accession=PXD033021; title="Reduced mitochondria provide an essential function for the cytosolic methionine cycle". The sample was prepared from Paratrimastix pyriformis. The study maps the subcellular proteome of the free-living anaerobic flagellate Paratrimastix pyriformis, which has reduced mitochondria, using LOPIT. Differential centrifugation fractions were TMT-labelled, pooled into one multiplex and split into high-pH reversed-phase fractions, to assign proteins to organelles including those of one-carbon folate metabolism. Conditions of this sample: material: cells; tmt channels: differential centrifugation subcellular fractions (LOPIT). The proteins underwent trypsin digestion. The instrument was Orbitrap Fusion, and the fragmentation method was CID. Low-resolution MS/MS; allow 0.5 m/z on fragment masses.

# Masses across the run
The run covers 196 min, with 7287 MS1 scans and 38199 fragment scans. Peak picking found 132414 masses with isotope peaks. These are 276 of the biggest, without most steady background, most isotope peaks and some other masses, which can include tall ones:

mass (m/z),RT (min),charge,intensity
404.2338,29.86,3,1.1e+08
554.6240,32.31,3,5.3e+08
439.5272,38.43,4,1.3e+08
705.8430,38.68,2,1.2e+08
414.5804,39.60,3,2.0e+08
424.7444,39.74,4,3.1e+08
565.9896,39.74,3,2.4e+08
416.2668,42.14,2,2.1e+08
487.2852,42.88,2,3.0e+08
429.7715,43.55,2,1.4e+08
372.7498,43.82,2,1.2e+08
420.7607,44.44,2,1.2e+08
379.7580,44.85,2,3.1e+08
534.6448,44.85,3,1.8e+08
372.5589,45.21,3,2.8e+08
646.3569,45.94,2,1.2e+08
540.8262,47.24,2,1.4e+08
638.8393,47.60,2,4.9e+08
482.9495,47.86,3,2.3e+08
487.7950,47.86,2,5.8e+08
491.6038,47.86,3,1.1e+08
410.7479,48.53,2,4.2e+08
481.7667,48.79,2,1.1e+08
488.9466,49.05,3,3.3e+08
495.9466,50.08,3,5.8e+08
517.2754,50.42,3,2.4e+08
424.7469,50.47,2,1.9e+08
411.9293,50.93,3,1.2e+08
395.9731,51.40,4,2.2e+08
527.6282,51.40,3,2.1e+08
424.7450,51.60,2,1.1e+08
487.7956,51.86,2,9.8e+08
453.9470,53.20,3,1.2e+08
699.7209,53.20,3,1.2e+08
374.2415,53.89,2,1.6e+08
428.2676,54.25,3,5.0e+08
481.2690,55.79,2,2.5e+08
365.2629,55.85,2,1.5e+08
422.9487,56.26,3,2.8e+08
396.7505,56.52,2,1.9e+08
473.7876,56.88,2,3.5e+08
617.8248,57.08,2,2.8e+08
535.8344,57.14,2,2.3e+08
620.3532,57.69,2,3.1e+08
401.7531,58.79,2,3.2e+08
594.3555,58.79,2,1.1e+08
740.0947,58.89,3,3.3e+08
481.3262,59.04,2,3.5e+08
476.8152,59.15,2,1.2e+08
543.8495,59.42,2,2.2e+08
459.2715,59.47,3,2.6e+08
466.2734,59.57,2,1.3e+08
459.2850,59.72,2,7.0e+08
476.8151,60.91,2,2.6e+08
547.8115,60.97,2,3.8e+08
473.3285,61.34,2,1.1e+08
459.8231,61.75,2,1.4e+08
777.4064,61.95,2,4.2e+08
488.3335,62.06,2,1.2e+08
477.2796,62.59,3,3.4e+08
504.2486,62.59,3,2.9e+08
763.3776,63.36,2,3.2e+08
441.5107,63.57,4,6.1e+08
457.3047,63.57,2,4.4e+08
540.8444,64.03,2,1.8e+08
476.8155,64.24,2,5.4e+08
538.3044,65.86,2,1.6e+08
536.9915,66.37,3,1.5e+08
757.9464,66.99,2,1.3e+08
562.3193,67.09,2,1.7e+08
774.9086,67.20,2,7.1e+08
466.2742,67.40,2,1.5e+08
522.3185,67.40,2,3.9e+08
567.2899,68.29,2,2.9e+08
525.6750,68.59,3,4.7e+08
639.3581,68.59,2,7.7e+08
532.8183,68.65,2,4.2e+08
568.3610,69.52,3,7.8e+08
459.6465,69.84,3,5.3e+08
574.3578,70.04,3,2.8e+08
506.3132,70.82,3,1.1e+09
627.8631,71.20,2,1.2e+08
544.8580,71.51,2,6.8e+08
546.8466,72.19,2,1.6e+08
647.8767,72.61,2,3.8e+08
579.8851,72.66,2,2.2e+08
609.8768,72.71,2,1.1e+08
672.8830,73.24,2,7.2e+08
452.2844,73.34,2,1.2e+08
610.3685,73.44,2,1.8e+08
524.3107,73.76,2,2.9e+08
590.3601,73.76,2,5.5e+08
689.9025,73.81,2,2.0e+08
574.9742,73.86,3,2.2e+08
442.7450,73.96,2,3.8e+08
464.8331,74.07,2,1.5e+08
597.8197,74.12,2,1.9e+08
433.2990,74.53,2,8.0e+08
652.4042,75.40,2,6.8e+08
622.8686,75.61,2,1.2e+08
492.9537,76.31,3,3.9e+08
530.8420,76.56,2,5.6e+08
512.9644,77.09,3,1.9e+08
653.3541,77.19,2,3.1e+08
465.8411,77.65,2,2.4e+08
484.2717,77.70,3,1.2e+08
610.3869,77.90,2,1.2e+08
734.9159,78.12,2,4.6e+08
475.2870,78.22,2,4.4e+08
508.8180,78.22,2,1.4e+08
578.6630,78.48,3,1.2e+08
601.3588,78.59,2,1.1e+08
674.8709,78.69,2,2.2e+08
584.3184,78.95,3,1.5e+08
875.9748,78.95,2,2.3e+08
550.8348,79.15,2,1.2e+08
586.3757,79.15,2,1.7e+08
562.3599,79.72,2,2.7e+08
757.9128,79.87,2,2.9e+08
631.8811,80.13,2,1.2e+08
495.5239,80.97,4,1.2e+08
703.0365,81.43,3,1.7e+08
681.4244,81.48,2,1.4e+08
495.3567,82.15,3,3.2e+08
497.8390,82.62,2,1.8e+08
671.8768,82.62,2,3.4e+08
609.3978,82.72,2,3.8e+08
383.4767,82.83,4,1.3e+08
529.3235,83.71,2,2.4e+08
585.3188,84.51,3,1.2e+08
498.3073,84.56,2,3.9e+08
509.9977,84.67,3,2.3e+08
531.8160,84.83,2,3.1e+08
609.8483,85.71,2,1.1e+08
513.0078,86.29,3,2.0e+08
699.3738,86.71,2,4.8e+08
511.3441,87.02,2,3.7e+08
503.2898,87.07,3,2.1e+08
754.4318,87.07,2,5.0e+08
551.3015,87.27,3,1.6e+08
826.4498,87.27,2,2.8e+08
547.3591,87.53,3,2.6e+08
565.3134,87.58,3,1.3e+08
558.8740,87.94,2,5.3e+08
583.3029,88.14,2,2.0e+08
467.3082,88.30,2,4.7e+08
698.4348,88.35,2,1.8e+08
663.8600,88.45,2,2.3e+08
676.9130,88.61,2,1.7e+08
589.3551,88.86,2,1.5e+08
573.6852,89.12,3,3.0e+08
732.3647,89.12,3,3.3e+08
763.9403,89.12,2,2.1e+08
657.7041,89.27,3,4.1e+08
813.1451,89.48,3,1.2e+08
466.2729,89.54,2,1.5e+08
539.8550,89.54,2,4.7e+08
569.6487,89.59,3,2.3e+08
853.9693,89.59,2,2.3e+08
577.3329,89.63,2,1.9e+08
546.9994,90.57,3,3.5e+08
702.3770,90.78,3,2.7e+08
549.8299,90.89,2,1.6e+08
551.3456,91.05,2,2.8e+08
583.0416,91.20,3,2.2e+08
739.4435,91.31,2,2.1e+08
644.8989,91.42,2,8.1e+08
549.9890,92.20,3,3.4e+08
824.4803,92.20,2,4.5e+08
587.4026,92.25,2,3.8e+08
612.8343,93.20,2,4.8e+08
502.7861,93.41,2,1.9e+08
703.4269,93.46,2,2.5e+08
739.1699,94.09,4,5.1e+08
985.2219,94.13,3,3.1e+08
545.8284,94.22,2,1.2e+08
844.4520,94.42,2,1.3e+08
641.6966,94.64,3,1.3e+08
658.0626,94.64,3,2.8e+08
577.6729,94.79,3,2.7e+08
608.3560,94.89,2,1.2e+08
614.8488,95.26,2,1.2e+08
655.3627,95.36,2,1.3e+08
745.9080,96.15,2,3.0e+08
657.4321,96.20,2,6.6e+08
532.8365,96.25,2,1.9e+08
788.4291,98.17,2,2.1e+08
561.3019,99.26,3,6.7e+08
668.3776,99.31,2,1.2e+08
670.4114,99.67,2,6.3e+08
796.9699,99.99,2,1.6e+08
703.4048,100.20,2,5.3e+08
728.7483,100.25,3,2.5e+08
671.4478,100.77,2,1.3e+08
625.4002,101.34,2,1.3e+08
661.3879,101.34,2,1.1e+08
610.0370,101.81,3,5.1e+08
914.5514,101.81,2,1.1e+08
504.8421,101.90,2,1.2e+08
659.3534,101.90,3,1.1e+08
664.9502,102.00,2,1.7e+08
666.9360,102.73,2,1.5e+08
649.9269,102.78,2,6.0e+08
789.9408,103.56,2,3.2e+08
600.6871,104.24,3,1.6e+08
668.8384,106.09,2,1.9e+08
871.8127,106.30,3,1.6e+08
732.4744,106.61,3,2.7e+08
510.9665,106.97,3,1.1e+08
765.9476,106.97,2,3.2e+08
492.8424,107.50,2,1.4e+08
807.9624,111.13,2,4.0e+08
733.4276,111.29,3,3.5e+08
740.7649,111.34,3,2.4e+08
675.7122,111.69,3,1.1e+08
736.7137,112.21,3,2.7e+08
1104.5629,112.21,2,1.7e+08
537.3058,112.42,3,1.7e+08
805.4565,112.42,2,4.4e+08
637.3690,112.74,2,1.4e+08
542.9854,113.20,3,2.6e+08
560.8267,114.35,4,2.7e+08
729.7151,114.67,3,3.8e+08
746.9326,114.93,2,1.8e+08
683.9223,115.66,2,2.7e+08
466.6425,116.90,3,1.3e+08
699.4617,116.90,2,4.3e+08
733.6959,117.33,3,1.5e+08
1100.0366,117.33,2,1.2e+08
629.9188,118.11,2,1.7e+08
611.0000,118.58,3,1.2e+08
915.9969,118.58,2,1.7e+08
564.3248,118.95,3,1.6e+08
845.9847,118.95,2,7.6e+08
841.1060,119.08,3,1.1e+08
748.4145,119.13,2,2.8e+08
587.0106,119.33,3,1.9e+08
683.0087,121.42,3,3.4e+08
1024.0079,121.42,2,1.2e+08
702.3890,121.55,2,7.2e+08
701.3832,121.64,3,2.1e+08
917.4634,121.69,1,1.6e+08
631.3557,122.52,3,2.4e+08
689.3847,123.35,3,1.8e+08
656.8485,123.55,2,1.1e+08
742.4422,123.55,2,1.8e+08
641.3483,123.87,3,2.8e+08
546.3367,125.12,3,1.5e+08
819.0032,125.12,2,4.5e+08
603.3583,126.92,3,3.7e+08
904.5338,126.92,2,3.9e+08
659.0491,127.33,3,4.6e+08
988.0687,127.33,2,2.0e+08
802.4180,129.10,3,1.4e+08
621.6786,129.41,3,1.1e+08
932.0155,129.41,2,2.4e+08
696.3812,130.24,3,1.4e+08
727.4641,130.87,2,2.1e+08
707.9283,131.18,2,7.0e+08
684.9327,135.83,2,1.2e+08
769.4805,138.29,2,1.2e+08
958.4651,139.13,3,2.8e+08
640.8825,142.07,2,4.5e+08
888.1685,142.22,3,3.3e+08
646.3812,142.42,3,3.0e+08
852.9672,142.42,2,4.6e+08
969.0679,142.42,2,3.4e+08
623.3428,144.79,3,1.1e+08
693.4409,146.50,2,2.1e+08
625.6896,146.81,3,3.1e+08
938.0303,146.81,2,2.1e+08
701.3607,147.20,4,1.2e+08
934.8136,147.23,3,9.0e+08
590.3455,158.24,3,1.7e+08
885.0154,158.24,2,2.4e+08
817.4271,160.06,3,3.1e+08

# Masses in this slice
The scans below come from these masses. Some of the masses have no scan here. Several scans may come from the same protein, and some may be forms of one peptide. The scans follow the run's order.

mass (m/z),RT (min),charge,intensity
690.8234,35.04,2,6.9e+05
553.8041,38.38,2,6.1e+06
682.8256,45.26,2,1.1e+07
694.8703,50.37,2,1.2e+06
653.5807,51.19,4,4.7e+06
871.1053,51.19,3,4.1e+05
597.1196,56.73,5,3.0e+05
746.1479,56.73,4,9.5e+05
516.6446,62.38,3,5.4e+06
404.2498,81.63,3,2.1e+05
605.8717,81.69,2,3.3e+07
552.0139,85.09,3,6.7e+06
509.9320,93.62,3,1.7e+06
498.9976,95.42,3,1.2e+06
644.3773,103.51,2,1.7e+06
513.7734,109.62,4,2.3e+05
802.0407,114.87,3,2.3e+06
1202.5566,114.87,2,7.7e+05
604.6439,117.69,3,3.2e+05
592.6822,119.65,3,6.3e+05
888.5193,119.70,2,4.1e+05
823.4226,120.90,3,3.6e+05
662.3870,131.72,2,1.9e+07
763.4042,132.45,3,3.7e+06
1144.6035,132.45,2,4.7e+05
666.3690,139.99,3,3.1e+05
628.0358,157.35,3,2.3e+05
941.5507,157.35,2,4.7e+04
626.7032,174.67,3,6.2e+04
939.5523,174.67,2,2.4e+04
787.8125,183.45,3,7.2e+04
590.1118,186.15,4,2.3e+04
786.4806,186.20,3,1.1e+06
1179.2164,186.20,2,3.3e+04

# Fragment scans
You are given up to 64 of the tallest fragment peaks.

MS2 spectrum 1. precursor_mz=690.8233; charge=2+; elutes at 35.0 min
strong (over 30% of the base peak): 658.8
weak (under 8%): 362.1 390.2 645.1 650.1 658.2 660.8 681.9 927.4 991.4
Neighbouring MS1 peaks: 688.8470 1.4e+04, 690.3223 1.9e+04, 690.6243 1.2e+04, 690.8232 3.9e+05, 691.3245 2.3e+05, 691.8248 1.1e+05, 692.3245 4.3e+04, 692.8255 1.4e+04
Peptide: (tmt)-C(cam)PANQC(cam)VM(ox)R
Confidence: about even
Could also be: n/a
Protein: E3 ubiquitin-protein ligase HERC2 (PAPYR_6903, A0ABQ8UH86), if the peptide is right
Ions assigned: 991.4 -> y(8), 390.2 -> b(1), 681.9 -> prec-H2O(2+), 362.1 -> a(1)

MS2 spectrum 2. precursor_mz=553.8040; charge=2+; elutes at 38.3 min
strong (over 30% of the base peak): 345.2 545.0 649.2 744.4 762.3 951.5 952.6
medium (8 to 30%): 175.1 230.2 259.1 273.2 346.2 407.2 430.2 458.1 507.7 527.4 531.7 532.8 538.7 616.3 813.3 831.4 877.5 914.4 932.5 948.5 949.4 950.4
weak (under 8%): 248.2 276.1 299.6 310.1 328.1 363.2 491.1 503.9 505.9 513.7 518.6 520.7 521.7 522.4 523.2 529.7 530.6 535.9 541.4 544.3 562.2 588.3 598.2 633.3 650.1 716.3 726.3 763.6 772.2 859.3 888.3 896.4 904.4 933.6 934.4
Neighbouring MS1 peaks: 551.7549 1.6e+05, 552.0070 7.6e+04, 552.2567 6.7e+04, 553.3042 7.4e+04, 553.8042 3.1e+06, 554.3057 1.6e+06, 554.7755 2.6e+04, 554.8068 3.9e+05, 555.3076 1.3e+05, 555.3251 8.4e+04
Peptide: (tmt)-DISAQSTR
Confidence: almost certain
Could also be: n/a
Protein: E3 ubiquitin-protein ligase HERC2 (PAPYR_6903, A0ABQ8UH86)
Ions assigned: 545.0 -> prec-H2O(2+), 744.4 -> b(5), 762.3 -> y(7), 345.2 -> b(1), 649.2 -> y(6), 616.3 -> b(4), 831.4 -> b(6), 458.1 -> b(2), 527.4 -> b(3)-H2O, 932.5 -> b(7), 914.4 -> b(7)-H2O, 175.1 -> y(1), 813.3 -> b(6)-H2O, 430.2 -> a(2), 259.1 -> y(2)-NH3, 562.2 -> y(5), 363.2 -> y(3), 544.3 -> y(5)-H2O, 491.1 -> y(4), 598.2 -> b(4)-H2O, 276.1 -> y(2), 716.3 -> a(5), 650.1 -> y(6) iso1, 588.3 -> a(4), 726.3 -> b(5)-H2O, 933.6 -> b(7) iso1

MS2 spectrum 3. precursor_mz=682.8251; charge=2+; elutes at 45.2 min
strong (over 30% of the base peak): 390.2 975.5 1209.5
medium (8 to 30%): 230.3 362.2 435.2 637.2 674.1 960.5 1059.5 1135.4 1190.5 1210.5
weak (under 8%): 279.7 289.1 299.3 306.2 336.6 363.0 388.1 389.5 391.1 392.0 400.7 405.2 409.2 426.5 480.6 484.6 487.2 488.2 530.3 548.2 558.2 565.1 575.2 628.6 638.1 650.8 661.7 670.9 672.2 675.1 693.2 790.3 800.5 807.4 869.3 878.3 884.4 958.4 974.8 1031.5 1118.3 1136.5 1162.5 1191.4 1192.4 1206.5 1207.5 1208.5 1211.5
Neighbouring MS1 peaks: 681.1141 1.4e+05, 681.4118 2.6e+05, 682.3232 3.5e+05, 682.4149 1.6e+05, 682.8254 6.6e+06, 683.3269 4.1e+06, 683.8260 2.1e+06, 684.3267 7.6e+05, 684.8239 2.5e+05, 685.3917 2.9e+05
Peptide: (tmt)-C(cam)PANQC(cam)VMR
Confidence: almost certain
Could also be: n/a
Protein: E3 ubiquitin-protein ligase HERC2 (PAPYR_6903, A0ABQ8UH86)
Ions assigned: 975.5 -> y(8), 390.2 -> b(1), 362.2 -> a(1), 674.1 -> prec-H2O(2+), 1059.5 -> b(7), 1190.5 -> b(8), 960.5 -> b(6), 800.5 -> b(5), 558.2 -> b(3), 672.2 -> b(4), 807.4 -> y(6), 958.4 -> y(8)-NH3, 289.1 -> y(2)-NH3, 878.3 -> y(7), 565.1 -> y(4), 693.2 -> y(5), 391.1 -> b(1) iso1, 1191.4 -> b(8) iso1, 405.2 -> y(3), 306.2 -> y(2)

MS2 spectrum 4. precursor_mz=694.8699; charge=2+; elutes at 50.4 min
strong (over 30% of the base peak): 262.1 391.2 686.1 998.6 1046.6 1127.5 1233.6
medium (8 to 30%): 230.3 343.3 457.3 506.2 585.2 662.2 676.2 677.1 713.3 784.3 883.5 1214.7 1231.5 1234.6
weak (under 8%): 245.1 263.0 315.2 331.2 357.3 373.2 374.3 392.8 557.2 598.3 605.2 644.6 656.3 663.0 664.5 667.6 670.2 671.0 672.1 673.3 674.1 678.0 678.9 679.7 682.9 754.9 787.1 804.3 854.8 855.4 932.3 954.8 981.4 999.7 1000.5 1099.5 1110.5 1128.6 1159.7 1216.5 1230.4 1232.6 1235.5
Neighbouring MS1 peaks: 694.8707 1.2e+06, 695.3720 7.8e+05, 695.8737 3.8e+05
Peptide: (tmt)-LNQQAVDESR
Confidence: almost certain
Could also be: n/a
Protein: E3 ubiquitin-protein ligase HERC2 (PAPYR_6903, A0ABQ8UH86)
Ions assigned: 998.6 -> b(7), 686.1 -> prec-H2O(2+), 391.2 -> y(3), 1127.5 -> b(8), 262.1 -> y(2), 1046.6 -> y(9), 883.5 -> b(6), 784.3 -> b(5), 713.3 -> b(4), 457.3 -> b(2), 506.2 -> y(4), 1214.7 -> b(9), 343.3 -> b(1), 585.2 -> b(3), 676.2 -> y(6), 373.2 -> y(3)-H2O, 804.3 -> y(7), 315.2 -> a(1), 245.1 -> y(2)-NH3, 981.4 -> b(7)-NH3, 932.3 -> y(8), 1099.5 -> a(8), 1128.6 -> b(8) iso1, 999.7 -> b(7) iso1, 1110.5 -> b(8)-NH3, 605.2 -> y(5), 557.2 -> a(3)

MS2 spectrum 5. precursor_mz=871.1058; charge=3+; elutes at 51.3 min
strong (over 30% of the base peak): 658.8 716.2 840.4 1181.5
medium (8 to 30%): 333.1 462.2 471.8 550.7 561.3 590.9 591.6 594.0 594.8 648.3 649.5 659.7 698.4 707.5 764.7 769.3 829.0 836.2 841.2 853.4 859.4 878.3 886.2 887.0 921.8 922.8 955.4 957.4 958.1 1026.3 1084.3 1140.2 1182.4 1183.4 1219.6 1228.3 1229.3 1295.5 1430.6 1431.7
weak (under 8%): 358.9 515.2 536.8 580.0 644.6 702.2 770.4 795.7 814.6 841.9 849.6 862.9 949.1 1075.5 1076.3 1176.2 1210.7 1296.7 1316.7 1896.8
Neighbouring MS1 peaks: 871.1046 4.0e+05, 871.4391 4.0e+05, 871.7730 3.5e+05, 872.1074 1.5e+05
Peptide: (tmt)-K(tmt)EPESASENPEDAAHVEASR
Confidence: almost certain
Could also be: n/a
Protein: E3 ubiquitin-protein ligase HERC2 (PAPYR_6903, A0ABQ8UH86)
Ions assigned: 716.2 -> b(9)(2+), 658.8 -> b(8)(2+), 1181.5 -> y(11), 840.4 -> y(8), 1182.4 -> y(11) iso1, 698.4 -> b(2)-H2O or y(6), 886.2 -> b(12)(2+), 1026.3 -> b(15)(2+), 957.4 -> b(14)(2+), 591.6 -> y(11)(2+), 1295.5 -> y(12), 462.2 -> y(4), 955.4 -> y(9), 1219.6 -> b(19)(2+), 471.8 -> b(4)(2+), 921.8 -> b(13)(2+), 1430.6 -> b(9), 769.3 -> y(7), 829.0 -> b(11)(2+), 550.7 -> b(6)(2+), 648.3 -> y(12)(2+), 1140.2 -> b(17)(2+), 561.3 -> y(5), 841.2 -> y(8) iso1, 1431.7 -> b(9) iso1, 764.7 -> b(10)(2+), 333.1 -> y(3), 358.9 -> b(2)(2+), 1316.7 -> b(8), 1296.7 -> y(12) iso1, 770.4 -> y(7) iso1, 1075.5 -> b(16)(2+), 515.2 -> b(5)(2+), 1896.8 -> b(14)-NH3

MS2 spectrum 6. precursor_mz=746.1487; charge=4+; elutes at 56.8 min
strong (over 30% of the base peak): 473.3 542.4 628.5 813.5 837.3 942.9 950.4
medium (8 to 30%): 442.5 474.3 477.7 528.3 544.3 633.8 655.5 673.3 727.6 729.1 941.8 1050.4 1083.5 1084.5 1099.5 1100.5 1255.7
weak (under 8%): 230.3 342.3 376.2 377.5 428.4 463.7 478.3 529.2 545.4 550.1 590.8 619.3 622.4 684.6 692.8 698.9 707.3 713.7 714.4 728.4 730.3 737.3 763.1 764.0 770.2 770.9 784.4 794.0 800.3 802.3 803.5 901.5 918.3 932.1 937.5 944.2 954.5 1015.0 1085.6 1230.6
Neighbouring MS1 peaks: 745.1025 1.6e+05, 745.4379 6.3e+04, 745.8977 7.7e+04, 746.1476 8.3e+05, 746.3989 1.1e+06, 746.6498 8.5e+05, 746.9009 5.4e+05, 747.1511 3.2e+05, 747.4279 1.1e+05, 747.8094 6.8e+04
Peptide: (tmt)-RAPEAEAEPESEK(tmt)PAEEEAPK(tmt)
Confidence: almost certain
Could also be: n/a
Protein: E3 ubiquitin-protein ligase HERC2 (PAPYR_6903, A0ABQ8UH86)
Ions assigned: 950.4 -> y(13)(2+), 542.4 -> b(8)(2+), 837.3 -> y(11)(2+) or b(19)(3+), 473.3 -> y(2), 628.5 -> b(13)(3+), 813.5 -> b(18)(3+), 633.8 -> y(13)(3+), 1083.5 -> b(8), 442.5 -> b(6)(2+), 655.5 -> b(10)(2+), 727.6 -> b(16)(3+), 941.8 -> b(13)(2+) or y(13)-NH3(2+), 729.1 -> y(9)(2+), 544.3 -> y(3), 1050.4 -> y(15)(2+), 477.7 -> b(7)(2+), 1099.5 -> y(8), 1084.5 -> b(8) iso1, 474.3 -> y(2) iso1, 673.3 -> y(4), 1100.5 -> y(8) iso1, 342.3 -> b(4)(2+), 802.3 -> y(5), 698.9 -> b(11)(2+), 901.5 -> y(12)(2+), 937.5 -> b(7)-NH3, 590.8 -> b(9)(2+), 376.2 -> y(1), 954.5 -> b(7), 545.4 -> y(3) iso1

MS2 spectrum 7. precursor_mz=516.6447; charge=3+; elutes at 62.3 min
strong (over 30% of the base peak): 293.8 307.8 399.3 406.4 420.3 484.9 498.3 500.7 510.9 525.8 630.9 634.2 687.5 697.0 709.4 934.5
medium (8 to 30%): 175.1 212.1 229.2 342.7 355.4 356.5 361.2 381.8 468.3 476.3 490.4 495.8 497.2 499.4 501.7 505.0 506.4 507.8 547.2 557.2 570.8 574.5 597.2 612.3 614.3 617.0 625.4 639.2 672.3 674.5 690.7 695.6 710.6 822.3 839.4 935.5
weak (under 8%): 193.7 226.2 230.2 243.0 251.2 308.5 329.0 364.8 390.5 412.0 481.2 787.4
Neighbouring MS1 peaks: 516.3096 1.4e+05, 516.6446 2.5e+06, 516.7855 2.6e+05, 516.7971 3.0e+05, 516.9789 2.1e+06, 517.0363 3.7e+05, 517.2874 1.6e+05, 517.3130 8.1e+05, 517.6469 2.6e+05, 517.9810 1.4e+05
Peptide: (tmt)-RVEPQPNPLLR
Confidence: almost certain
Could also be: n/a
Protein: E3 ubiquitin-protein ligase HERC2 (PAPYR_6903, A0ABQ8UH86)
Ions assigned: 307.8 -> b(3)(2+), 420.3 -> b(5)(2+), 630.9 -> b(9)(2+), 709.4 -> y(6), 525.8 -> b(7)(2+), 687.5 -> b(10)(2+), 510.9 -> prec-H2O(3+), 498.3 -> y(4), 934.5 -> y(8), 574.5 -> b(8)(2+), 175.1 -> y(1), 935.5 -> y(8) iso1, 355.4 -> y(6)(2+), 839.4 -> b(5), 614.3 -> b(3), 612.3 -> y(5), 499.4 -> y(4) iso1, 193.7 -> b(1)(2+), 243.0 -> b(2)(2+), 481.2 -> y(4)-NH3

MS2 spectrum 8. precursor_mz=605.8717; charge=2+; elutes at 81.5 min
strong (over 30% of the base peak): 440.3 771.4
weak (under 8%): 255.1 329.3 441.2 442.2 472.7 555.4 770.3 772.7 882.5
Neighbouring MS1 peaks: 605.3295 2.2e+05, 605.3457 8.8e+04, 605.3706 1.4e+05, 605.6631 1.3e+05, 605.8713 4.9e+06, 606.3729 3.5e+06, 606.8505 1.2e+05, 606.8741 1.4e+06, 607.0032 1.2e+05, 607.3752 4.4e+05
Peptide: (tmt)-VILTDPAPR
Confidence: almost certain
Could also be: n/a
Protein: E3 ubiquitin-protein ligase HERC2 (PAPYR_6903, A0ABQ8UH86)
Ions assigned: 771.4 -> b(5), 440.3 -> y(4), 441.2 -> y(4) iso1, 329.3 -> b(1)

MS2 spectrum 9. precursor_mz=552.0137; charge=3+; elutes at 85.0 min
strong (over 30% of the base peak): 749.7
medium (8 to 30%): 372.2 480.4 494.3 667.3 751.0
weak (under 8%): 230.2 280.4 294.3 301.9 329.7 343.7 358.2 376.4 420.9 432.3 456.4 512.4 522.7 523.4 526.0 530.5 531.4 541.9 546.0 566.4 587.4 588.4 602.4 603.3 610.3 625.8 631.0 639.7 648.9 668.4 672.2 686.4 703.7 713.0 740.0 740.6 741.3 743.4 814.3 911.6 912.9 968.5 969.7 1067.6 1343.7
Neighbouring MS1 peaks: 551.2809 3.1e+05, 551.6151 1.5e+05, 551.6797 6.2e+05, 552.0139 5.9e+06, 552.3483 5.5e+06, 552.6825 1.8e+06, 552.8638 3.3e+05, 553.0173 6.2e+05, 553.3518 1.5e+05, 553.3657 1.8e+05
Peptide: (tmt)-K(tmt)VGPFGSFK(tmt)
Confidence: almost certain
Could also be: n/a
Protein: E3 ubiquitin-protein ligase HERC2 (PAPYR_6903, A0ABQ8UH86)
Ions assigned: 494.3 -> b(5)(2+), 667.3 -> y(4), 372.2 -> b(3)(2+), 343.7 -> b(2)(2+), 546.0 -> prec-H2O(3+), 523.4 -> y(2), 522.7 -> b(6)(2+), 376.4 -> y(1), 294.3 -> b(1)(2+), 968.5 -> y(7), 610.3 -> y(3), 566.4 -> b(7)(2+), 587.4 -> b(1), 911.6 -> y(6), 814.3 -> y(5), 743.4 -> b(3), 1067.6 -> y(8), 639.7 -> b(8)(2+), 668.4 -> y(4) iso1, 588.4 -> b(1) iso1

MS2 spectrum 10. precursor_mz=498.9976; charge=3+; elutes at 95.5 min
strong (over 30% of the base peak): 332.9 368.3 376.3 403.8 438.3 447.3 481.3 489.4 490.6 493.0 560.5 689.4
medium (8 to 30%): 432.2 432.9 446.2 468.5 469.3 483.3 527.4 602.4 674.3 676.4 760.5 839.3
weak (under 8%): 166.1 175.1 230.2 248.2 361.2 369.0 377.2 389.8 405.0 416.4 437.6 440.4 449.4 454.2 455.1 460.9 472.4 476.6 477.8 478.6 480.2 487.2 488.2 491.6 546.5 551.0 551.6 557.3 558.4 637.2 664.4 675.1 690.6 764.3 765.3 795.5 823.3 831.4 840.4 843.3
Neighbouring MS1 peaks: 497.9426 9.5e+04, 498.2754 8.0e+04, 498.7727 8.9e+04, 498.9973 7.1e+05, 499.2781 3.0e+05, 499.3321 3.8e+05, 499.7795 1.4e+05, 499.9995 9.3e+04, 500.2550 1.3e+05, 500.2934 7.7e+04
Peptide: (tmt)-AILHAASLLK(tmt)
Confidence: almost certain
Could also be: n/a
Protein: E3 ubiquitin-protein ligase HERC2 (PAPYR_6903, A0ABQ8UH86)
Ions assigned: 403.8 -> b(6)(2+), 438.3 -> b(7)-H2O(2+), 489.4 -> y(2), 493.0 -> prec-H2O(3+), 376.3 -> y(1), 447.3 -> b(7)(2+), 332.9 -> b(4)(2+), 368.3 -> b(5)(2+), 560.5 -> b(9)(2+), 689.4 -> y(4), 760.5 -> y(5), 527.4 -> b(3), 602.4 -> y(3), 664.4 -> b(4), 377.2 -> y(1) iso1, 690.6 -> y(4) iso1, 416.4 -> y(6)(2+)

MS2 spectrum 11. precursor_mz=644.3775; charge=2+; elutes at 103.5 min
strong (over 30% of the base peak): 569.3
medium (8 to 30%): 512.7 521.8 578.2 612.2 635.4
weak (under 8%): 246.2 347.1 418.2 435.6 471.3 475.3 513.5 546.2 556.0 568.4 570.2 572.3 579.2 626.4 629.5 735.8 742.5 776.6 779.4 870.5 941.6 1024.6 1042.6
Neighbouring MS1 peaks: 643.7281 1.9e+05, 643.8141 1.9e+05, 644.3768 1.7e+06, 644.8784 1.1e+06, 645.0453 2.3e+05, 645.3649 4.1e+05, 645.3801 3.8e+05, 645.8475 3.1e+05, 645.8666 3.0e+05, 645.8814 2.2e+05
Peptide: (tmt)-ALGTAVQATLN
Confidence: highly likely
Could also be: n/a
Protein: E3 ubiquitin-protein ligase HERC2 (PAPYR_6903, A0ABQ8UH86)
Ions assigned: 635.4 -> prec-H2O(2+), 742.5 -> b(6), 546.2 -> y(5), 941.6 -> b(8), 1042.6 -> b(9), 870.5 -> b(7), 471.3 -> b(3), 246.2 -> y(2), 1024.6 -> b(9)-H2O, 418.2 -> y(4), 572.3 -> b(4)

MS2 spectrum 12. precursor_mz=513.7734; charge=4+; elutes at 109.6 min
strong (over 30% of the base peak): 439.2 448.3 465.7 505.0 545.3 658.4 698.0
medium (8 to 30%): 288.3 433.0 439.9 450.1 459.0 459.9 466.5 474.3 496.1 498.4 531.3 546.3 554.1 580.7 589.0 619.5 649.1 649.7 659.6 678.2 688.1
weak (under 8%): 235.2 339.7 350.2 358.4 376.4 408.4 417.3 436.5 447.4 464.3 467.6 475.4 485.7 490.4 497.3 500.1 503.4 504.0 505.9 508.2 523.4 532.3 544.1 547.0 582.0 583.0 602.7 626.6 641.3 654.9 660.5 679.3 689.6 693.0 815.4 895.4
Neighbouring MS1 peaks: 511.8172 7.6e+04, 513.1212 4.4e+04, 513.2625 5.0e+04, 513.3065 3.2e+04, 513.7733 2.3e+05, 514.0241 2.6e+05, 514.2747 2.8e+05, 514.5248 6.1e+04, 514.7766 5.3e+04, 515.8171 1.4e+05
Peptide: (tmt)-LMALPHDVMHFNELR
Confidence: almost certain
Could also be: n/a
Protein: E3 ubiquitin-protein ligase HERC2 (PAPYR_6903, A0ABQ8UH86)
Ions assigned: 465.7 -> y(11)(3+), 698.0 -> y(11)(2+), 545.3 -> b(3), 658.4 -> b(4), 688.1 -> b(10)(2+), 459.0 -> b(10)(3+), 619.5 -> b(9)(2+), 589.0 -> b(13)(3+), 580.7 -> y(9)(2+), 678.2 -> y(5), 554.1 -> b(8)(2+), 531.3 -> y(4), 288.3 -> y(2), 546.3 -> b(3) iso1, 474.3 -> b(2), 649.7 -> y(10)(2+), 659.6 -> b(4) iso1, 417.3 -> y(3), 339.7 -> y(5)(2+), 532.3 -> y(4) iso1, 679.3 -> y(5) iso1, 475.4 -> b(2) iso1, 523.4 -> y(8)(2+), 815.4 -> y(6)

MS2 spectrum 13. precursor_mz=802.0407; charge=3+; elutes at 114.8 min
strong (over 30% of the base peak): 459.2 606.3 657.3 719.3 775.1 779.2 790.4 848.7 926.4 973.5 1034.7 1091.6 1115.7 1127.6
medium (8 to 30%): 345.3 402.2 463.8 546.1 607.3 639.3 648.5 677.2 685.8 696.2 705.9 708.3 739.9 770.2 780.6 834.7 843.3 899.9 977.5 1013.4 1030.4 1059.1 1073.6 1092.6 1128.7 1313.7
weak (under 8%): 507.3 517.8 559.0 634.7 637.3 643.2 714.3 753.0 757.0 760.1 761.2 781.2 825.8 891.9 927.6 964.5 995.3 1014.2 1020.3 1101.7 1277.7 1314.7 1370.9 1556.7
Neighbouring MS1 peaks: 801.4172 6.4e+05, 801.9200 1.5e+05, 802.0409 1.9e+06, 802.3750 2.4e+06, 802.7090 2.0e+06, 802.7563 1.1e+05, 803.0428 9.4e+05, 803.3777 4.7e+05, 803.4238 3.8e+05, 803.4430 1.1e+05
Peptide: (tmt)-YEDAAFSNWGGEEIM(ox)GGGIR
Confidence: almost certain
Could also be: n/a
Protein: E3 ubiquitin-protein ligase HERC2 (PAPYR_6903, A0ABQ8UH86)
Ions assigned: 657.3 -> b(9)(2+), 1091.6 -> y(11), 779.2 -> b(5) or b(12)(2+), 606.3 -> y(6), 1127.6 -> b(8), 926.4 -> b(6), 459.2 -> y(5), 848.7 -> y(8) or y(16)(2+), 719.3 -> y(7), 1034.7 -> y(10), 1115.7 -> b(19)(2+), 973.5 -> b(15)(2+), 639.3 -> y(12)(2+), 899.9 -> b(14)(2+), 1313.7 -> b(9), 843.3 -> b(13)(2+), 1013.4 -> b(7), 1092.6 -> y(11) iso1, 685.8 -> b(10)(2+), 739.9 -> y(14)(2+), 1030.4 -> b(17)(2+), 1059.1 -> b(18)(2+), 834.7 -> b(13)-H2O(2+), 696.2 -> y(13)(2+), 977.5 -> y(9), 463.8 -> b(6)(2+), 708.3 -> b(4), 546.1 -> y(11)(2+), 1128.7 -> b(8) iso1, 345.3 -> y(3), 607.3 -> y(6) iso1, 402.2 -> y(4), 1277.7 -> y(12), 714.3 -> b(11)(2+), 964.5 -> b(15)-H2O(2+), 637.3 -> b(3), 761.2 -> b(5)-H2O, 927.6 -> b(6) iso1, 517.8 -> y(10)(2+), 1314.7 -> b(9) iso1, 1556.7 -> b(12), 1014.2 -> b(7) iso1

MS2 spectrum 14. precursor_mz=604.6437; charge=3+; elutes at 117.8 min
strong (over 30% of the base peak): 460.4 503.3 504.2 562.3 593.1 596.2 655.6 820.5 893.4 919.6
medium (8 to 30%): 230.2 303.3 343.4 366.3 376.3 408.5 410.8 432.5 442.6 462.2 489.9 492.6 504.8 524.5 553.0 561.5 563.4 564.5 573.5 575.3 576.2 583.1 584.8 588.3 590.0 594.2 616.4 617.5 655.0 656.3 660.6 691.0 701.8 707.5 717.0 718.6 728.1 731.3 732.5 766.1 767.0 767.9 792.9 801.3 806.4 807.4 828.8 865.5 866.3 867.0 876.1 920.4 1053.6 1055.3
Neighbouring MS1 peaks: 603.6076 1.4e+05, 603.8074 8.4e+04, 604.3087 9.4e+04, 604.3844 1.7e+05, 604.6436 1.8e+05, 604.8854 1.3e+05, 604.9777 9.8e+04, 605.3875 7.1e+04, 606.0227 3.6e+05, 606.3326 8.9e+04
Peptide: (tmt)-STEC(cam)LVSW(kyn)LAEQR
Confidence: highly likely
Could also be: n/a
Protein: E3 ubiquitin-protein ligase HERC2 (PAPYR_6903, A0ABQ8UH86)
Ions assigned: 460.4 -> b(6)(2+), 503.3 -> y(4), 919.6 -> b(6), 820.5 -> b(5), 655.6 -> b(9)(2+), 893.4 -> y(7), 616.4 -> y(5), 691.0 -> b(10)(2+), 806.4 -> y(6), 590.0 -> b(8)-H2O(2+), 303.3 -> y(2), 617.5 -> y(5) iso1, 920.4 -> b(6) iso1, 707.5 -> b(4)

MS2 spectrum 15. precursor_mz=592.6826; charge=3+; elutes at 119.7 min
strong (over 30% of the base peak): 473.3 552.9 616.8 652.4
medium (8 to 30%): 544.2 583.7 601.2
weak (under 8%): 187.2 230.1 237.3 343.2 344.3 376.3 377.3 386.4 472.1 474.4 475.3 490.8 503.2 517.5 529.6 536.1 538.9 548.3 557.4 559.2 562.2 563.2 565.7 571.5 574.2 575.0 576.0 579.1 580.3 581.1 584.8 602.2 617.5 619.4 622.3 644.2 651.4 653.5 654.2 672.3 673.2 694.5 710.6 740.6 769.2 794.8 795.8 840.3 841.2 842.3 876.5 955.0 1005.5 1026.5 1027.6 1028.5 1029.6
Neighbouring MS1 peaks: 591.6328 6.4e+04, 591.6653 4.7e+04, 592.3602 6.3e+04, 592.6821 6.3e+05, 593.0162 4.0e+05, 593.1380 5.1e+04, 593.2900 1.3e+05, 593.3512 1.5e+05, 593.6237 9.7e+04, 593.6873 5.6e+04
Peptide: (tmt)-IFTDGLEVAGAPK(tmt)
Confidence: almost certain
Could also be: n/a
Protein: E3 ubiquitin-protein ligase HERC2 (PAPYR_6903, A0ABQ8UH86)
Ions assigned: 652.4 -> b(11)(2+), 473.3 -> y(2), 552.9 -> b(8)(2+), 616.8 -> b(10)(2+), 601.2 -> y(4), 544.2 -> y(3), 1005.5 -> b(7), 474.4 -> y(2) iso1, 503.2 -> b(7)(2+), 376.3 -> y(1), 602.2 -> y(4) iso1, 672.3 -> y(5), 343.2 -> b(1), 386.4 -> y(6)(2+), 876.5 -> b(6), 673.2 -> y(5) iso1, 377.3 -> y(1) iso1

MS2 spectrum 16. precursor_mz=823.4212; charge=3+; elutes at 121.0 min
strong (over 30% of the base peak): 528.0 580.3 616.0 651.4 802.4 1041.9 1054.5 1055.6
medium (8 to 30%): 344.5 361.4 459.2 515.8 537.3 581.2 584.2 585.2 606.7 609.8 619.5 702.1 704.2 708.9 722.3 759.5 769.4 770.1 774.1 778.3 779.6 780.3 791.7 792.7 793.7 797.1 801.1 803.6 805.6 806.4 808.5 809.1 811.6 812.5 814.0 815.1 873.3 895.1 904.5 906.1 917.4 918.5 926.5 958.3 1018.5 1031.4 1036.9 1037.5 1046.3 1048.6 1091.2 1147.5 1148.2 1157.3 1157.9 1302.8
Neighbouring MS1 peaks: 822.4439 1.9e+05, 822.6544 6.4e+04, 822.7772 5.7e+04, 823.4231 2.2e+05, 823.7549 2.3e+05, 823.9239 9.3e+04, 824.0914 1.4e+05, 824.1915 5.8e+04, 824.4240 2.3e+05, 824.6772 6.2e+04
Peptide: (tmt)-QLLM(ox)ADIEAALPGSHADEWR
Confidence: more likely than not
Could also be: n/a
Protein: E3 ubiquitin-protein ligase HERC2 (PAPYR_6903, A0ABQ8UH86), if the peptide is right
Ions assigned: 1054.5 -> y(9) or b(18)(2+), 802.4 -> b(5), 616.0 -> b(9)(2+), 580.3 -> y(16)(3+) or b(8)(2+), 528.0 -> y(9)(2+), 651.4 -> b(10)(2+), 917.4 -> b(6), 584.2 -> y(10)(2+) or b(3), 1147.5 -> b(19)(2+), 918.5 -> b(6) iso1

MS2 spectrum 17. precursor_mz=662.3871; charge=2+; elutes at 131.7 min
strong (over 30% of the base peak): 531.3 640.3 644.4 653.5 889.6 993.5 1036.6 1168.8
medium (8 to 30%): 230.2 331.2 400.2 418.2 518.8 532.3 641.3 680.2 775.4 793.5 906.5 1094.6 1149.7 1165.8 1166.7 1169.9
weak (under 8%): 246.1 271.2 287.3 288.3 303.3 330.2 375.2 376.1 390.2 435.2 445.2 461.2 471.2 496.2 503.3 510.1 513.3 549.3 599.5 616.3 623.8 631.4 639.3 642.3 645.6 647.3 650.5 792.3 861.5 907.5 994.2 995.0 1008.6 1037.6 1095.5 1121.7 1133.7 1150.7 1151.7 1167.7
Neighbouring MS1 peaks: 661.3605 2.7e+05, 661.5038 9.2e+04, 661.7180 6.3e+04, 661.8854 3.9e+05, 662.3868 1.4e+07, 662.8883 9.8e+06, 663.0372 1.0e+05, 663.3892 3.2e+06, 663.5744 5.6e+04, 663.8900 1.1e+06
Peptide: (tmt)-TSLIMNFLR
Confidence: almost certain
Could also be: n/a
Protein: E3 ubiquitin-protein ligase HERC2 (PAPYR_6903, A0ABQ8UH86)
Ions assigned: 653.5 -> prec-H2O(2+), 644.4 -> b(4), 889.6 -> b(6), 993.5 -> y(8), 1036.6 -> b(7), 531.3 -> b(3), 1149.7 -> b(8), 793.5 -> y(6), 775.4 -> b(5), 418.2 -> b(2), 680.2 -> y(5), 906.5 -> y(7), 331.2 -> b(1), 400.2 -> b(2)-H2O, 549.3 -> y(4), 1008.6 -> a(7), 503.3 -> a(3), 907.5 -> y(7) iso1, 303.3 -> a(1), 435.2 -> y(3), 1150.7 -> b(8) iso1, 271.2 -> y(2)-NH3, 513.3 -> b(3)-H2O, 645.6 -> b(4) iso1, 861.5 -> a(6), 1037.6 -> b(7) iso1, 390.2 -> a(2), 1121.7 -> a(8)

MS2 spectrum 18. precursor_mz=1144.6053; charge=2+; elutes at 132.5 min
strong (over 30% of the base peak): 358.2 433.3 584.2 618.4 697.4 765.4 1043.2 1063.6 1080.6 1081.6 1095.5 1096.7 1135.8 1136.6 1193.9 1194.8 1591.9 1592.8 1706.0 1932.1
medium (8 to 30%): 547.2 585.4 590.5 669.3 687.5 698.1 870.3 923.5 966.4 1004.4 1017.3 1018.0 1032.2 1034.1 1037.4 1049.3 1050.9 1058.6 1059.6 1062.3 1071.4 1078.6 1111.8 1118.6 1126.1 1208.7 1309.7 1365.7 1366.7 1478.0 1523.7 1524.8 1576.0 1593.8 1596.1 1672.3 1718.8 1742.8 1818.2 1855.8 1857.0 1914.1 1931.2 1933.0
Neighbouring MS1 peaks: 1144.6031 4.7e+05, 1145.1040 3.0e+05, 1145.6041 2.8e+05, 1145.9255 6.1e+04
Peptide: (tmt)-QPELPEGDIWEFANGK(tmt)
Confidence: almost certain
Could also be: n/a
Protein: E3 ubiquitin-protein ligase HERC2 (PAPYR_6903, A0ABQ8UH86)
Ions assigned: 1591.9 -> y(12), 1592.8 -> y(12) iso1, 1193.9 -> y(8), 697.4 -> b(4), 584.2 -> b(3), 1194.8 -> y(8) iso1, 765.4 -> y(5), 1135.8 -> prec-H2O(2+), 358.2 -> b(1), 1095.5 -> b(8), 618.4 -> y(4), 1080.6 -> y(7), 433.3 -> y(2), 1365.7 -> y(10), 585.4 -> b(3) iso1, 547.2 -> y(3), 669.3 -> a(4), 1857.0 -> b(14) iso1, 1523.7 -> b(11), 1524.8 -> b(11) iso1, 923.5 -> b(6), 1931.2 -> y(15), 1855.8 -> b(14), 1078.6 -> b(8)-NH3, 1366.7 -> y(10) iso1, 1208.7 -> b(9)

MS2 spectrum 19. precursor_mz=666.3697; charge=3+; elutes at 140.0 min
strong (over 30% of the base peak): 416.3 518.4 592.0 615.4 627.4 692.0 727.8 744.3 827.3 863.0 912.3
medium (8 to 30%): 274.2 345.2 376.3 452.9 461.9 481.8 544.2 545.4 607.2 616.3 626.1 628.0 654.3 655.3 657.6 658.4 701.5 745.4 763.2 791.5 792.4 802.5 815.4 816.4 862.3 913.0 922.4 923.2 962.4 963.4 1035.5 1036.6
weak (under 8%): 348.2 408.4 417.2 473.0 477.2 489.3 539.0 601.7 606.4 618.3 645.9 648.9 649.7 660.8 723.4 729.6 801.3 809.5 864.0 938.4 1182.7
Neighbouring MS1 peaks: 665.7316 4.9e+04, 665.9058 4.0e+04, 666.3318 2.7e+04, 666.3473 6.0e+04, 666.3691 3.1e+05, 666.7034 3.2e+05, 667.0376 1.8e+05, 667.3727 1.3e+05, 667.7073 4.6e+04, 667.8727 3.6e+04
Peptide: (tmt)-LYTDSILFAEAQAAVR
Confidence: almost certain
Could also be: n/a
Protein: E3 ubiquitin-protein ligase HERC2 (PAPYR_6903, A0ABQ8UH86)
Ions assigned: 827.3 -> b(13)(2+), 592.0 -> b(8)(2+), 727.8 -> b(11)(2+), 912.3 -> b(15)(2+), 627.4 -> b(9)(2+), 518.4 -> b(7)(2+), 692.0 -> b(10)(2+), 416.3 -> y(4), 615.4 -> y(6), 744.3 -> y(7), 862.3 -> b(14)(2+), 274.2 -> y(2), 815.4 -> y(8), 544.2 -> y(5), 345.2 -> y(3), 962.4 -> y(9), 922.4 -> b(6), 1035.5 -> b(7), 481.8 -> y(9)(2+), 745.4 -> y(7) iso1, 791.5 -> b(12)(2+) or b(5)-H2O, 607.2 -> b(3), 816.4 -> y(8) iso1, 616.3 -> y(6) iso1, 545.4 -> y(5) iso1, 417.2 -> y(4) iso1, 809.5 -> b(5), 618.3 -> b(9)-H2O(2+), 1182.7 -> b(8), 408.4 -> y(8)(2+)

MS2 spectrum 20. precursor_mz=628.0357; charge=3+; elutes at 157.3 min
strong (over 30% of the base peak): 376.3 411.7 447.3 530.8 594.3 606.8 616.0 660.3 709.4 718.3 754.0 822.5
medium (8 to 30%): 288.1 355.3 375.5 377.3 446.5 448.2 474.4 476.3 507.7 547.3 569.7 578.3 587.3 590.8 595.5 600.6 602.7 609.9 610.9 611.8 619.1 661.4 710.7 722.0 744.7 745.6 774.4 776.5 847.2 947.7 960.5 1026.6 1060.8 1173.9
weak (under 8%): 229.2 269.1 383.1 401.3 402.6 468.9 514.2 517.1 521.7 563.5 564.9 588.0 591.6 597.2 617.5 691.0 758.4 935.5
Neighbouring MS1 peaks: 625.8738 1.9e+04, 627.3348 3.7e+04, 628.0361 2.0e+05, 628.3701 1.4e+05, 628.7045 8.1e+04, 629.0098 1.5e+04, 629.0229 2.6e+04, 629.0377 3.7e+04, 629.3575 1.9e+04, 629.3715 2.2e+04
Peptide: (tmt)-FVALPW(kyn)LLDM(ox)AK(tmt)
Confidence: highly likely
Could also be: n/a
Protein: E3 ubiquitin-protein ligase HERC2 (PAPYR_6903, A0ABQ8UH86)
Ions assigned: 660.3 -> b(4), 709.4 -> y(4), 530.8 -> b(7)(2+), 376.3 -> y(1), 447.3 -> y(2), 718.3 -> b(10)(2+), 822.5 -> y(5), 594.3 -> y(3), 411.7 -> y(5)(2+), 1060.8 -> b(7), 547.3 -> b(3), 474.4 -> b(6)(2+), 611.8 -> y(8)(2+), 587.3 -> b(8)(2+), 355.3 -> y(4)(2+), 661.4 -> b(4) iso1, 947.7 -> b(6), 476.3 -> b(2), 448.2 -> y(2) iso1, 563.5 -> y(7)(2+), 935.5 -> y(6)

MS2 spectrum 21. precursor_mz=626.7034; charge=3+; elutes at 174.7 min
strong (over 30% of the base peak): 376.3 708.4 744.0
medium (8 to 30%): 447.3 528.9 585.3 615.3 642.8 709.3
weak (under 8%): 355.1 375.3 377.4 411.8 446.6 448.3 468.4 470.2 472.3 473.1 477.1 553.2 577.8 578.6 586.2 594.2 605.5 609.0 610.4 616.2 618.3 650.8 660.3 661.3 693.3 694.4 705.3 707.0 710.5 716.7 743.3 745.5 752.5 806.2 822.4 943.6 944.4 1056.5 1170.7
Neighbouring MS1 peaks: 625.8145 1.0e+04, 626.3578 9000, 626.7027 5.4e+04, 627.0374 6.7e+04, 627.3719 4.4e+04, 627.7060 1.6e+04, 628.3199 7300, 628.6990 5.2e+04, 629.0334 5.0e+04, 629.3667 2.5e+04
Compared with scan 20, the neutral mass is about 4.00 Da lighter. The peaks in common include that scan's b(4), y(1), y(2), y(3) and y(5)(2+). Moved by the same mass, divided by the ion's charge: that scan's b(6) to 943.6, b(7)(2+) to 528.9, b(8)(2+) to 585.3, b(10)(2+) to 716.7.
Peptide: (tmt)-FVALPWLLDM(ox)AK(tmt)
Confidence: almost certain
Could also be: n/a
Protein: E3 ubiquitin-protein ligase HERC2 (PAPYR_6903, A0ABQ8UH86)
Ions assigned: 376.3 -> y(1), 447.3 -> y(2), 528.9 -> b(7)(2+), 585.3 -> b(8)(2+), 642.8 -> b(9)(2+), 660.3 -> b(4), 716.7 -> b(10)(2+), 594.2 -> y(3), 411.8 -> y(5)(2+), 943.6 -> b(6), 661.3 -> b(4) iso1

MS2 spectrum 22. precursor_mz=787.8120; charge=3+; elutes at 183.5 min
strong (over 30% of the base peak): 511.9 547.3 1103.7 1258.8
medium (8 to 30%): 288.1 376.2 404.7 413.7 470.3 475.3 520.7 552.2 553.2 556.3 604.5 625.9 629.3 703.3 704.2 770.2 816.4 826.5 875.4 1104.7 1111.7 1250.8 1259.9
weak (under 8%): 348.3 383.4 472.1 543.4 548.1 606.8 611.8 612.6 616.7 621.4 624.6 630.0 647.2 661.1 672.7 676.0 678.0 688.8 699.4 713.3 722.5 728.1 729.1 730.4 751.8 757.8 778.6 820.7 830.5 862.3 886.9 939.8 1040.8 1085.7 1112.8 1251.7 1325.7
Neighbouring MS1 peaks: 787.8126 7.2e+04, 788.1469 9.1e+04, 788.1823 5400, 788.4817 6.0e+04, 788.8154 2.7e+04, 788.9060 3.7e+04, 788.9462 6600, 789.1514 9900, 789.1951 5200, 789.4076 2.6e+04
Peptide: (tmt)-ALPTTLLTAFPW(kyn)LVEVK(tmt)
Confidence: highly likely
Could also be: n/a
Protein: E3 ubiquitin-protein ligase HERC2 (PAPYR_6903, A0ABQ8UH86)
Ions assigned: 547.3 -> b(9)-H2O(2+), 1103.7 -> y(7), 1258.8 -> b(10), 511.9 -> b(8)-H2O(2+), 1111.7 -> b(9), 552.2 -> y(7)(2+), 604.5 -> y(3), 1104.7 -> y(7) iso1, 625.9 -> y(8)(2+), 520.7 -> b(8)(2+), 1250.8 -> y(8), 376.2 -> y(1), 556.3 -> b(9)(2+), 475.3 -> y(2), 1259.9 -> b(10) iso1, 470.3 -> b(7)(2+), 875.4 -> y(13)(2+), 816.4 -> y(5), 413.7 -> b(6)(2+), 826.5 -> b(6), 630.0 -> b(10)(2+), 1251.7 -> y(8) iso1, 713.3 -> b(5), 1085.7 -> y(7)-H2O, 1112.8 -> b(9) iso1, 1040.8 -> b(8)

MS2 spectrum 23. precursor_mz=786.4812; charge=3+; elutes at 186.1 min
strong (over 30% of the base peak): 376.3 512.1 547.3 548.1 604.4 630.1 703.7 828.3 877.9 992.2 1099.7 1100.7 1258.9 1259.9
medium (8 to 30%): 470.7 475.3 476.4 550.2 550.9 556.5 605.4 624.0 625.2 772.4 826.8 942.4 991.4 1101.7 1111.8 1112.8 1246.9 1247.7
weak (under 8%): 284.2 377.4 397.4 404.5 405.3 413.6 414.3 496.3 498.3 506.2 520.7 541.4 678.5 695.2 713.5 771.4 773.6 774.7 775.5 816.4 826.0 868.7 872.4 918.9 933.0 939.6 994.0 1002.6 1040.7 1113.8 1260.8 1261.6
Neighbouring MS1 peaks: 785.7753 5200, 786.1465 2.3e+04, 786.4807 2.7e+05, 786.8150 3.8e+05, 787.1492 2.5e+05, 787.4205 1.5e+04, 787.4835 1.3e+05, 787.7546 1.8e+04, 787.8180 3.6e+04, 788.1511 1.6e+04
Against scan 22, this peptide measures about 3.99 Da lighter. Recurring here: scan 22's b(9), b(9)(2+), b(10), b(10)(2+), y(1), y(2), y(3) and y(5). Shifted by that mass, divided by the ion's charge: scan 22's y(7) to 1099.7, y(7)(2+) to 550.2, y(8) to 1246.9, y(8)(2+) to 624.0.
Peptide: (tmt)-ALPTTLLTAFPWLVEVK(tmt)
Confidence: almost certain
Could also be: n/a
Protein: E3 ubiquitin-protein ligase HERC2 (PAPYR_6903, A0ABQ8UH86)
Ions assigned: 547.3 -> b(9)-H2O(2+), 512.1 -> b(8)-H2O(2+), 877.9 -> b(14)(2+), 1099.7 -> y(7), 630.1 -> b(10)(2+), 376.3 -> y(1), 828.3 -> b(13)(2+), 703.7 -> y(4), 1258.9 -> b(10), 1259.9 -> b(10) iso1, 604.4 -> y(3), 624.0 -> y(8)(2+), 550.2 -> y(7)(2+), 1111.8 -> b(9), 475.3 -> y(2), 556.5 -> b(9)(2+), 1112.8 -> b(9) iso1, 942.4 -> b(15)(2+), 991.4 -> b(16)(2+), 605.4 -> y(3) iso1, 1246.9 -> y(8), 470.7 -> b(7)(2+), 1247.7 -> y(8) iso1, 476.4 -> y(2) iso1, 826.8 -> b(6), 816.4 -> y(5), 414.3 -> b(2), 1040.7 -> b(8), 939.6 -> b(7), 377.4 -> y(1) iso1, 933.0 -> b(15)-H2O(2+), 1002.6 -> y(6), 678.5 -> b(11)(2+), 868.7 -> b(14)-H2O(2+), 713.5 -> b(5)

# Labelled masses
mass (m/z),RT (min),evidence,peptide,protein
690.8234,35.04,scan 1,(tmt)-C(cam)PANQC(cam)VM(ox)R (uncertain),"E3 ubiquitin-protein ligase HERC2 (A0ABQ8UH86), if the peptide is right"
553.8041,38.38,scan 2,(tmt)-DISAQSTR,E3 ubiquitin-protein ligase HERC2 (A0ABQ8UH86)
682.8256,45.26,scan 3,(tmt)-C(cam)PANQC(cam)VMR,E3 ubiquitin-protein ligase HERC2 (A0ABQ8UH86)
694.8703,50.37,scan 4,(tmt)-LNQQAVDESR,E3 ubiquitin-protein ligase HERC2 (A0ABQ8UH86)
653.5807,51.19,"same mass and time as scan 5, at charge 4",(tmt)-K(tmt)EPESASENPEDAAHVEASR,E3 ubiquitin-protein ligase HERC2 (A0ABQ8UH86)
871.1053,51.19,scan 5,(tmt)-K(tmt)EPESASENPEDAAHVEASR,E3 ubiquitin-protein ligase HERC2 (A0ABQ8UH86)
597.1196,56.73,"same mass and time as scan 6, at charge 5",(tmt)-RAPEAEAEPESEK(tmt)PAEEEAPK(tmt),E3 ubiquitin-protein ligase HERC2 (A0ABQ8UH86)
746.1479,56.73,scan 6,(tmt)-RAPEAEAEPESEK(tmt)PAEEEAPK(tmt),E3 ubiquitin-protein ligase HERC2 (A0ABQ8UH86)
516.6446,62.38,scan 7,(tmt)-RVEPQPNPLLR,E3 ubiquitin-protein ligase HERC2 (A0ABQ8UH86)
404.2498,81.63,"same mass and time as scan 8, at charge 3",(tmt)-VILTDPAPR,E3 ubiquitin-protein ligase HERC2 (A0ABQ8UH86)
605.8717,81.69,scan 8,(tmt)-VILTDPAPR,E3 ubiquitin-protein ligase HERC2 (A0ABQ8UH86)
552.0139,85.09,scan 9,(tmt)-K(tmt)VGPFGSFK(tmt),E3 ubiquitin-protein ligase HERC2 (A0ABQ8UH86)
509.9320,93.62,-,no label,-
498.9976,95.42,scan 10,(tmt)-AILHAASLLK(tmt),E3 ubiquitin-protein ligase HERC2 (A0ABQ8UH86)
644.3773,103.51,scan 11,(tmt)-ALGTAVQATLN,E3 ubiquitin-protein ligase HERC2 (A0ABQ8UH86)
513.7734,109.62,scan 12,(tmt)-LMALPHDVMHFNELR,E3 ubiquitin-protein ligase HERC2 (A0ABQ8UH86)
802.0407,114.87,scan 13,(tmt)-YEDAAFSNWGGEEIM(ox)GGGIR,E3 ubiquitin-protein ligase HERC2 (A0ABQ8UH86)
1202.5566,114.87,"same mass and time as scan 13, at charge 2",(tmt)-YEDAAFSNWGGEEIM(ox)GGGIR,E3 ubiquitin-protein ligase HERC2 (A0ABQ8UH86)
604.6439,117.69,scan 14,(tmt)-STEC(cam)LVSW(kyn)LAEQR,E3 ubiquitin-protein ligase HERC2 (A0ABQ8UH86)
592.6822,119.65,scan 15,(tmt)-IFTDGLEVAGAPK(tmt),E3 ubiquitin-protein ligase HERC2 (A0ABQ8UH86)
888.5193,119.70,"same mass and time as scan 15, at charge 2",(tmt)-IFTDGLEVAGAPK(tmt),E3 ubiquitin-protein ligase HERC2 (A0ABQ8UH86)
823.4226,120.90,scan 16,(tmt)-QLLM(ox)ADIEAALPGSHADEWR (uncertain),"E3 ubiquitin-protein ligase HERC2 (A0ABQ8UH86), if the peptide is right"
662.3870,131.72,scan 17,(tmt)-TSLIMNFLR,E3 ubiquitin-protein ligase HERC2 (A0ABQ8UH86)
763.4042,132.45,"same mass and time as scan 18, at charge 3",(tmt)-QPELPEGDIWEFANGK(tmt),E3 ubiquitin-protein ligase HERC2 (A0ABQ8UH86)
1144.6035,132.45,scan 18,(tmt)-QPELPEGDIWEFANGK(tmt),E3 ubiquitin-protein ligase HERC2 (A0ABQ8UH86)
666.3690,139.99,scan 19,(tmt)-LYTDSILFAEAQAAVR,E3 ubiquitin-protein ligase HERC2 (A0ABQ8UH86)
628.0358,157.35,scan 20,(tmt)-FVALPW(kyn)LLDM(ox)AK(tmt),E3 ubiquitin-protein ligase HERC2 (A0ABQ8UH86)
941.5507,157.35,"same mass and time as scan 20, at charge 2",(tmt)-FVALPW(kyn)LLDM(ox)AK(tmt),E3 ubiquitin-protein ligase HERC2 (A0ABQ8UH86)
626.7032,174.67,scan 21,(tmt)-FVALPWLLDM(ox)AK(tmt),E3 ubiquitin-protein ligase HERC2 (A0ABQ8UH86)
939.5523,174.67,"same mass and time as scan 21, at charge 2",(tmt)-FVALPWLLDM(ox)AK(tmt),E3 ubiquitin-protein ligase HERC2 (A0ABQ8UH86)
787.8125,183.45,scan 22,(tmt)-ALPTTLLTAFPW(kyn)LVEVK(tmt),E3 ubiquitin-protein ligase HERC2 (A0ABQ8UH86)
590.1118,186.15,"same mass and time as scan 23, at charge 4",(tmt)-ALPTTLLTAFPWLVEVK(tmt),E3 ubiquitin-protein ligase HERC2 (A0ABQ8UH86)
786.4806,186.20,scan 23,(tmt)-ALPTTLLTAFPWLVEVK(tmt),E3 ubiquitin-protein ligase HERC2 (A0ABQ8UH86)
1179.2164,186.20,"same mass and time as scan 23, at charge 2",(tmt)-ALPTTLLTAFPWLVEVK(tmt),E3 ubiquitin-protein ligase HERC2 (A0ABQ8UH86)

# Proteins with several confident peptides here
- Scans 2, 3, 4, 5, 6, 7, 8, 9, 10, 11, 12, 13, 14, 15, 17, 18, 19, 20, 21, 22 and 23: 19 peptides of E3 ubiquitin-protein ligase HERC2 (PAPYR_6903, A0ABQ8UH86). These scans cover residues 742-753, 941-956, 989-1001, 1032-1042, 1110-1118, 1252-1266, 1545-1564, 1571-1589, 1622-1638, 1767-1776, 1799-1819, 1942-1954, 1969-1988, 2079-2087, 2120-2135, 2169-2177, 2327-2335 and 2337-2346 of its 4214 residues. Scans 1 and 16 may belong here too.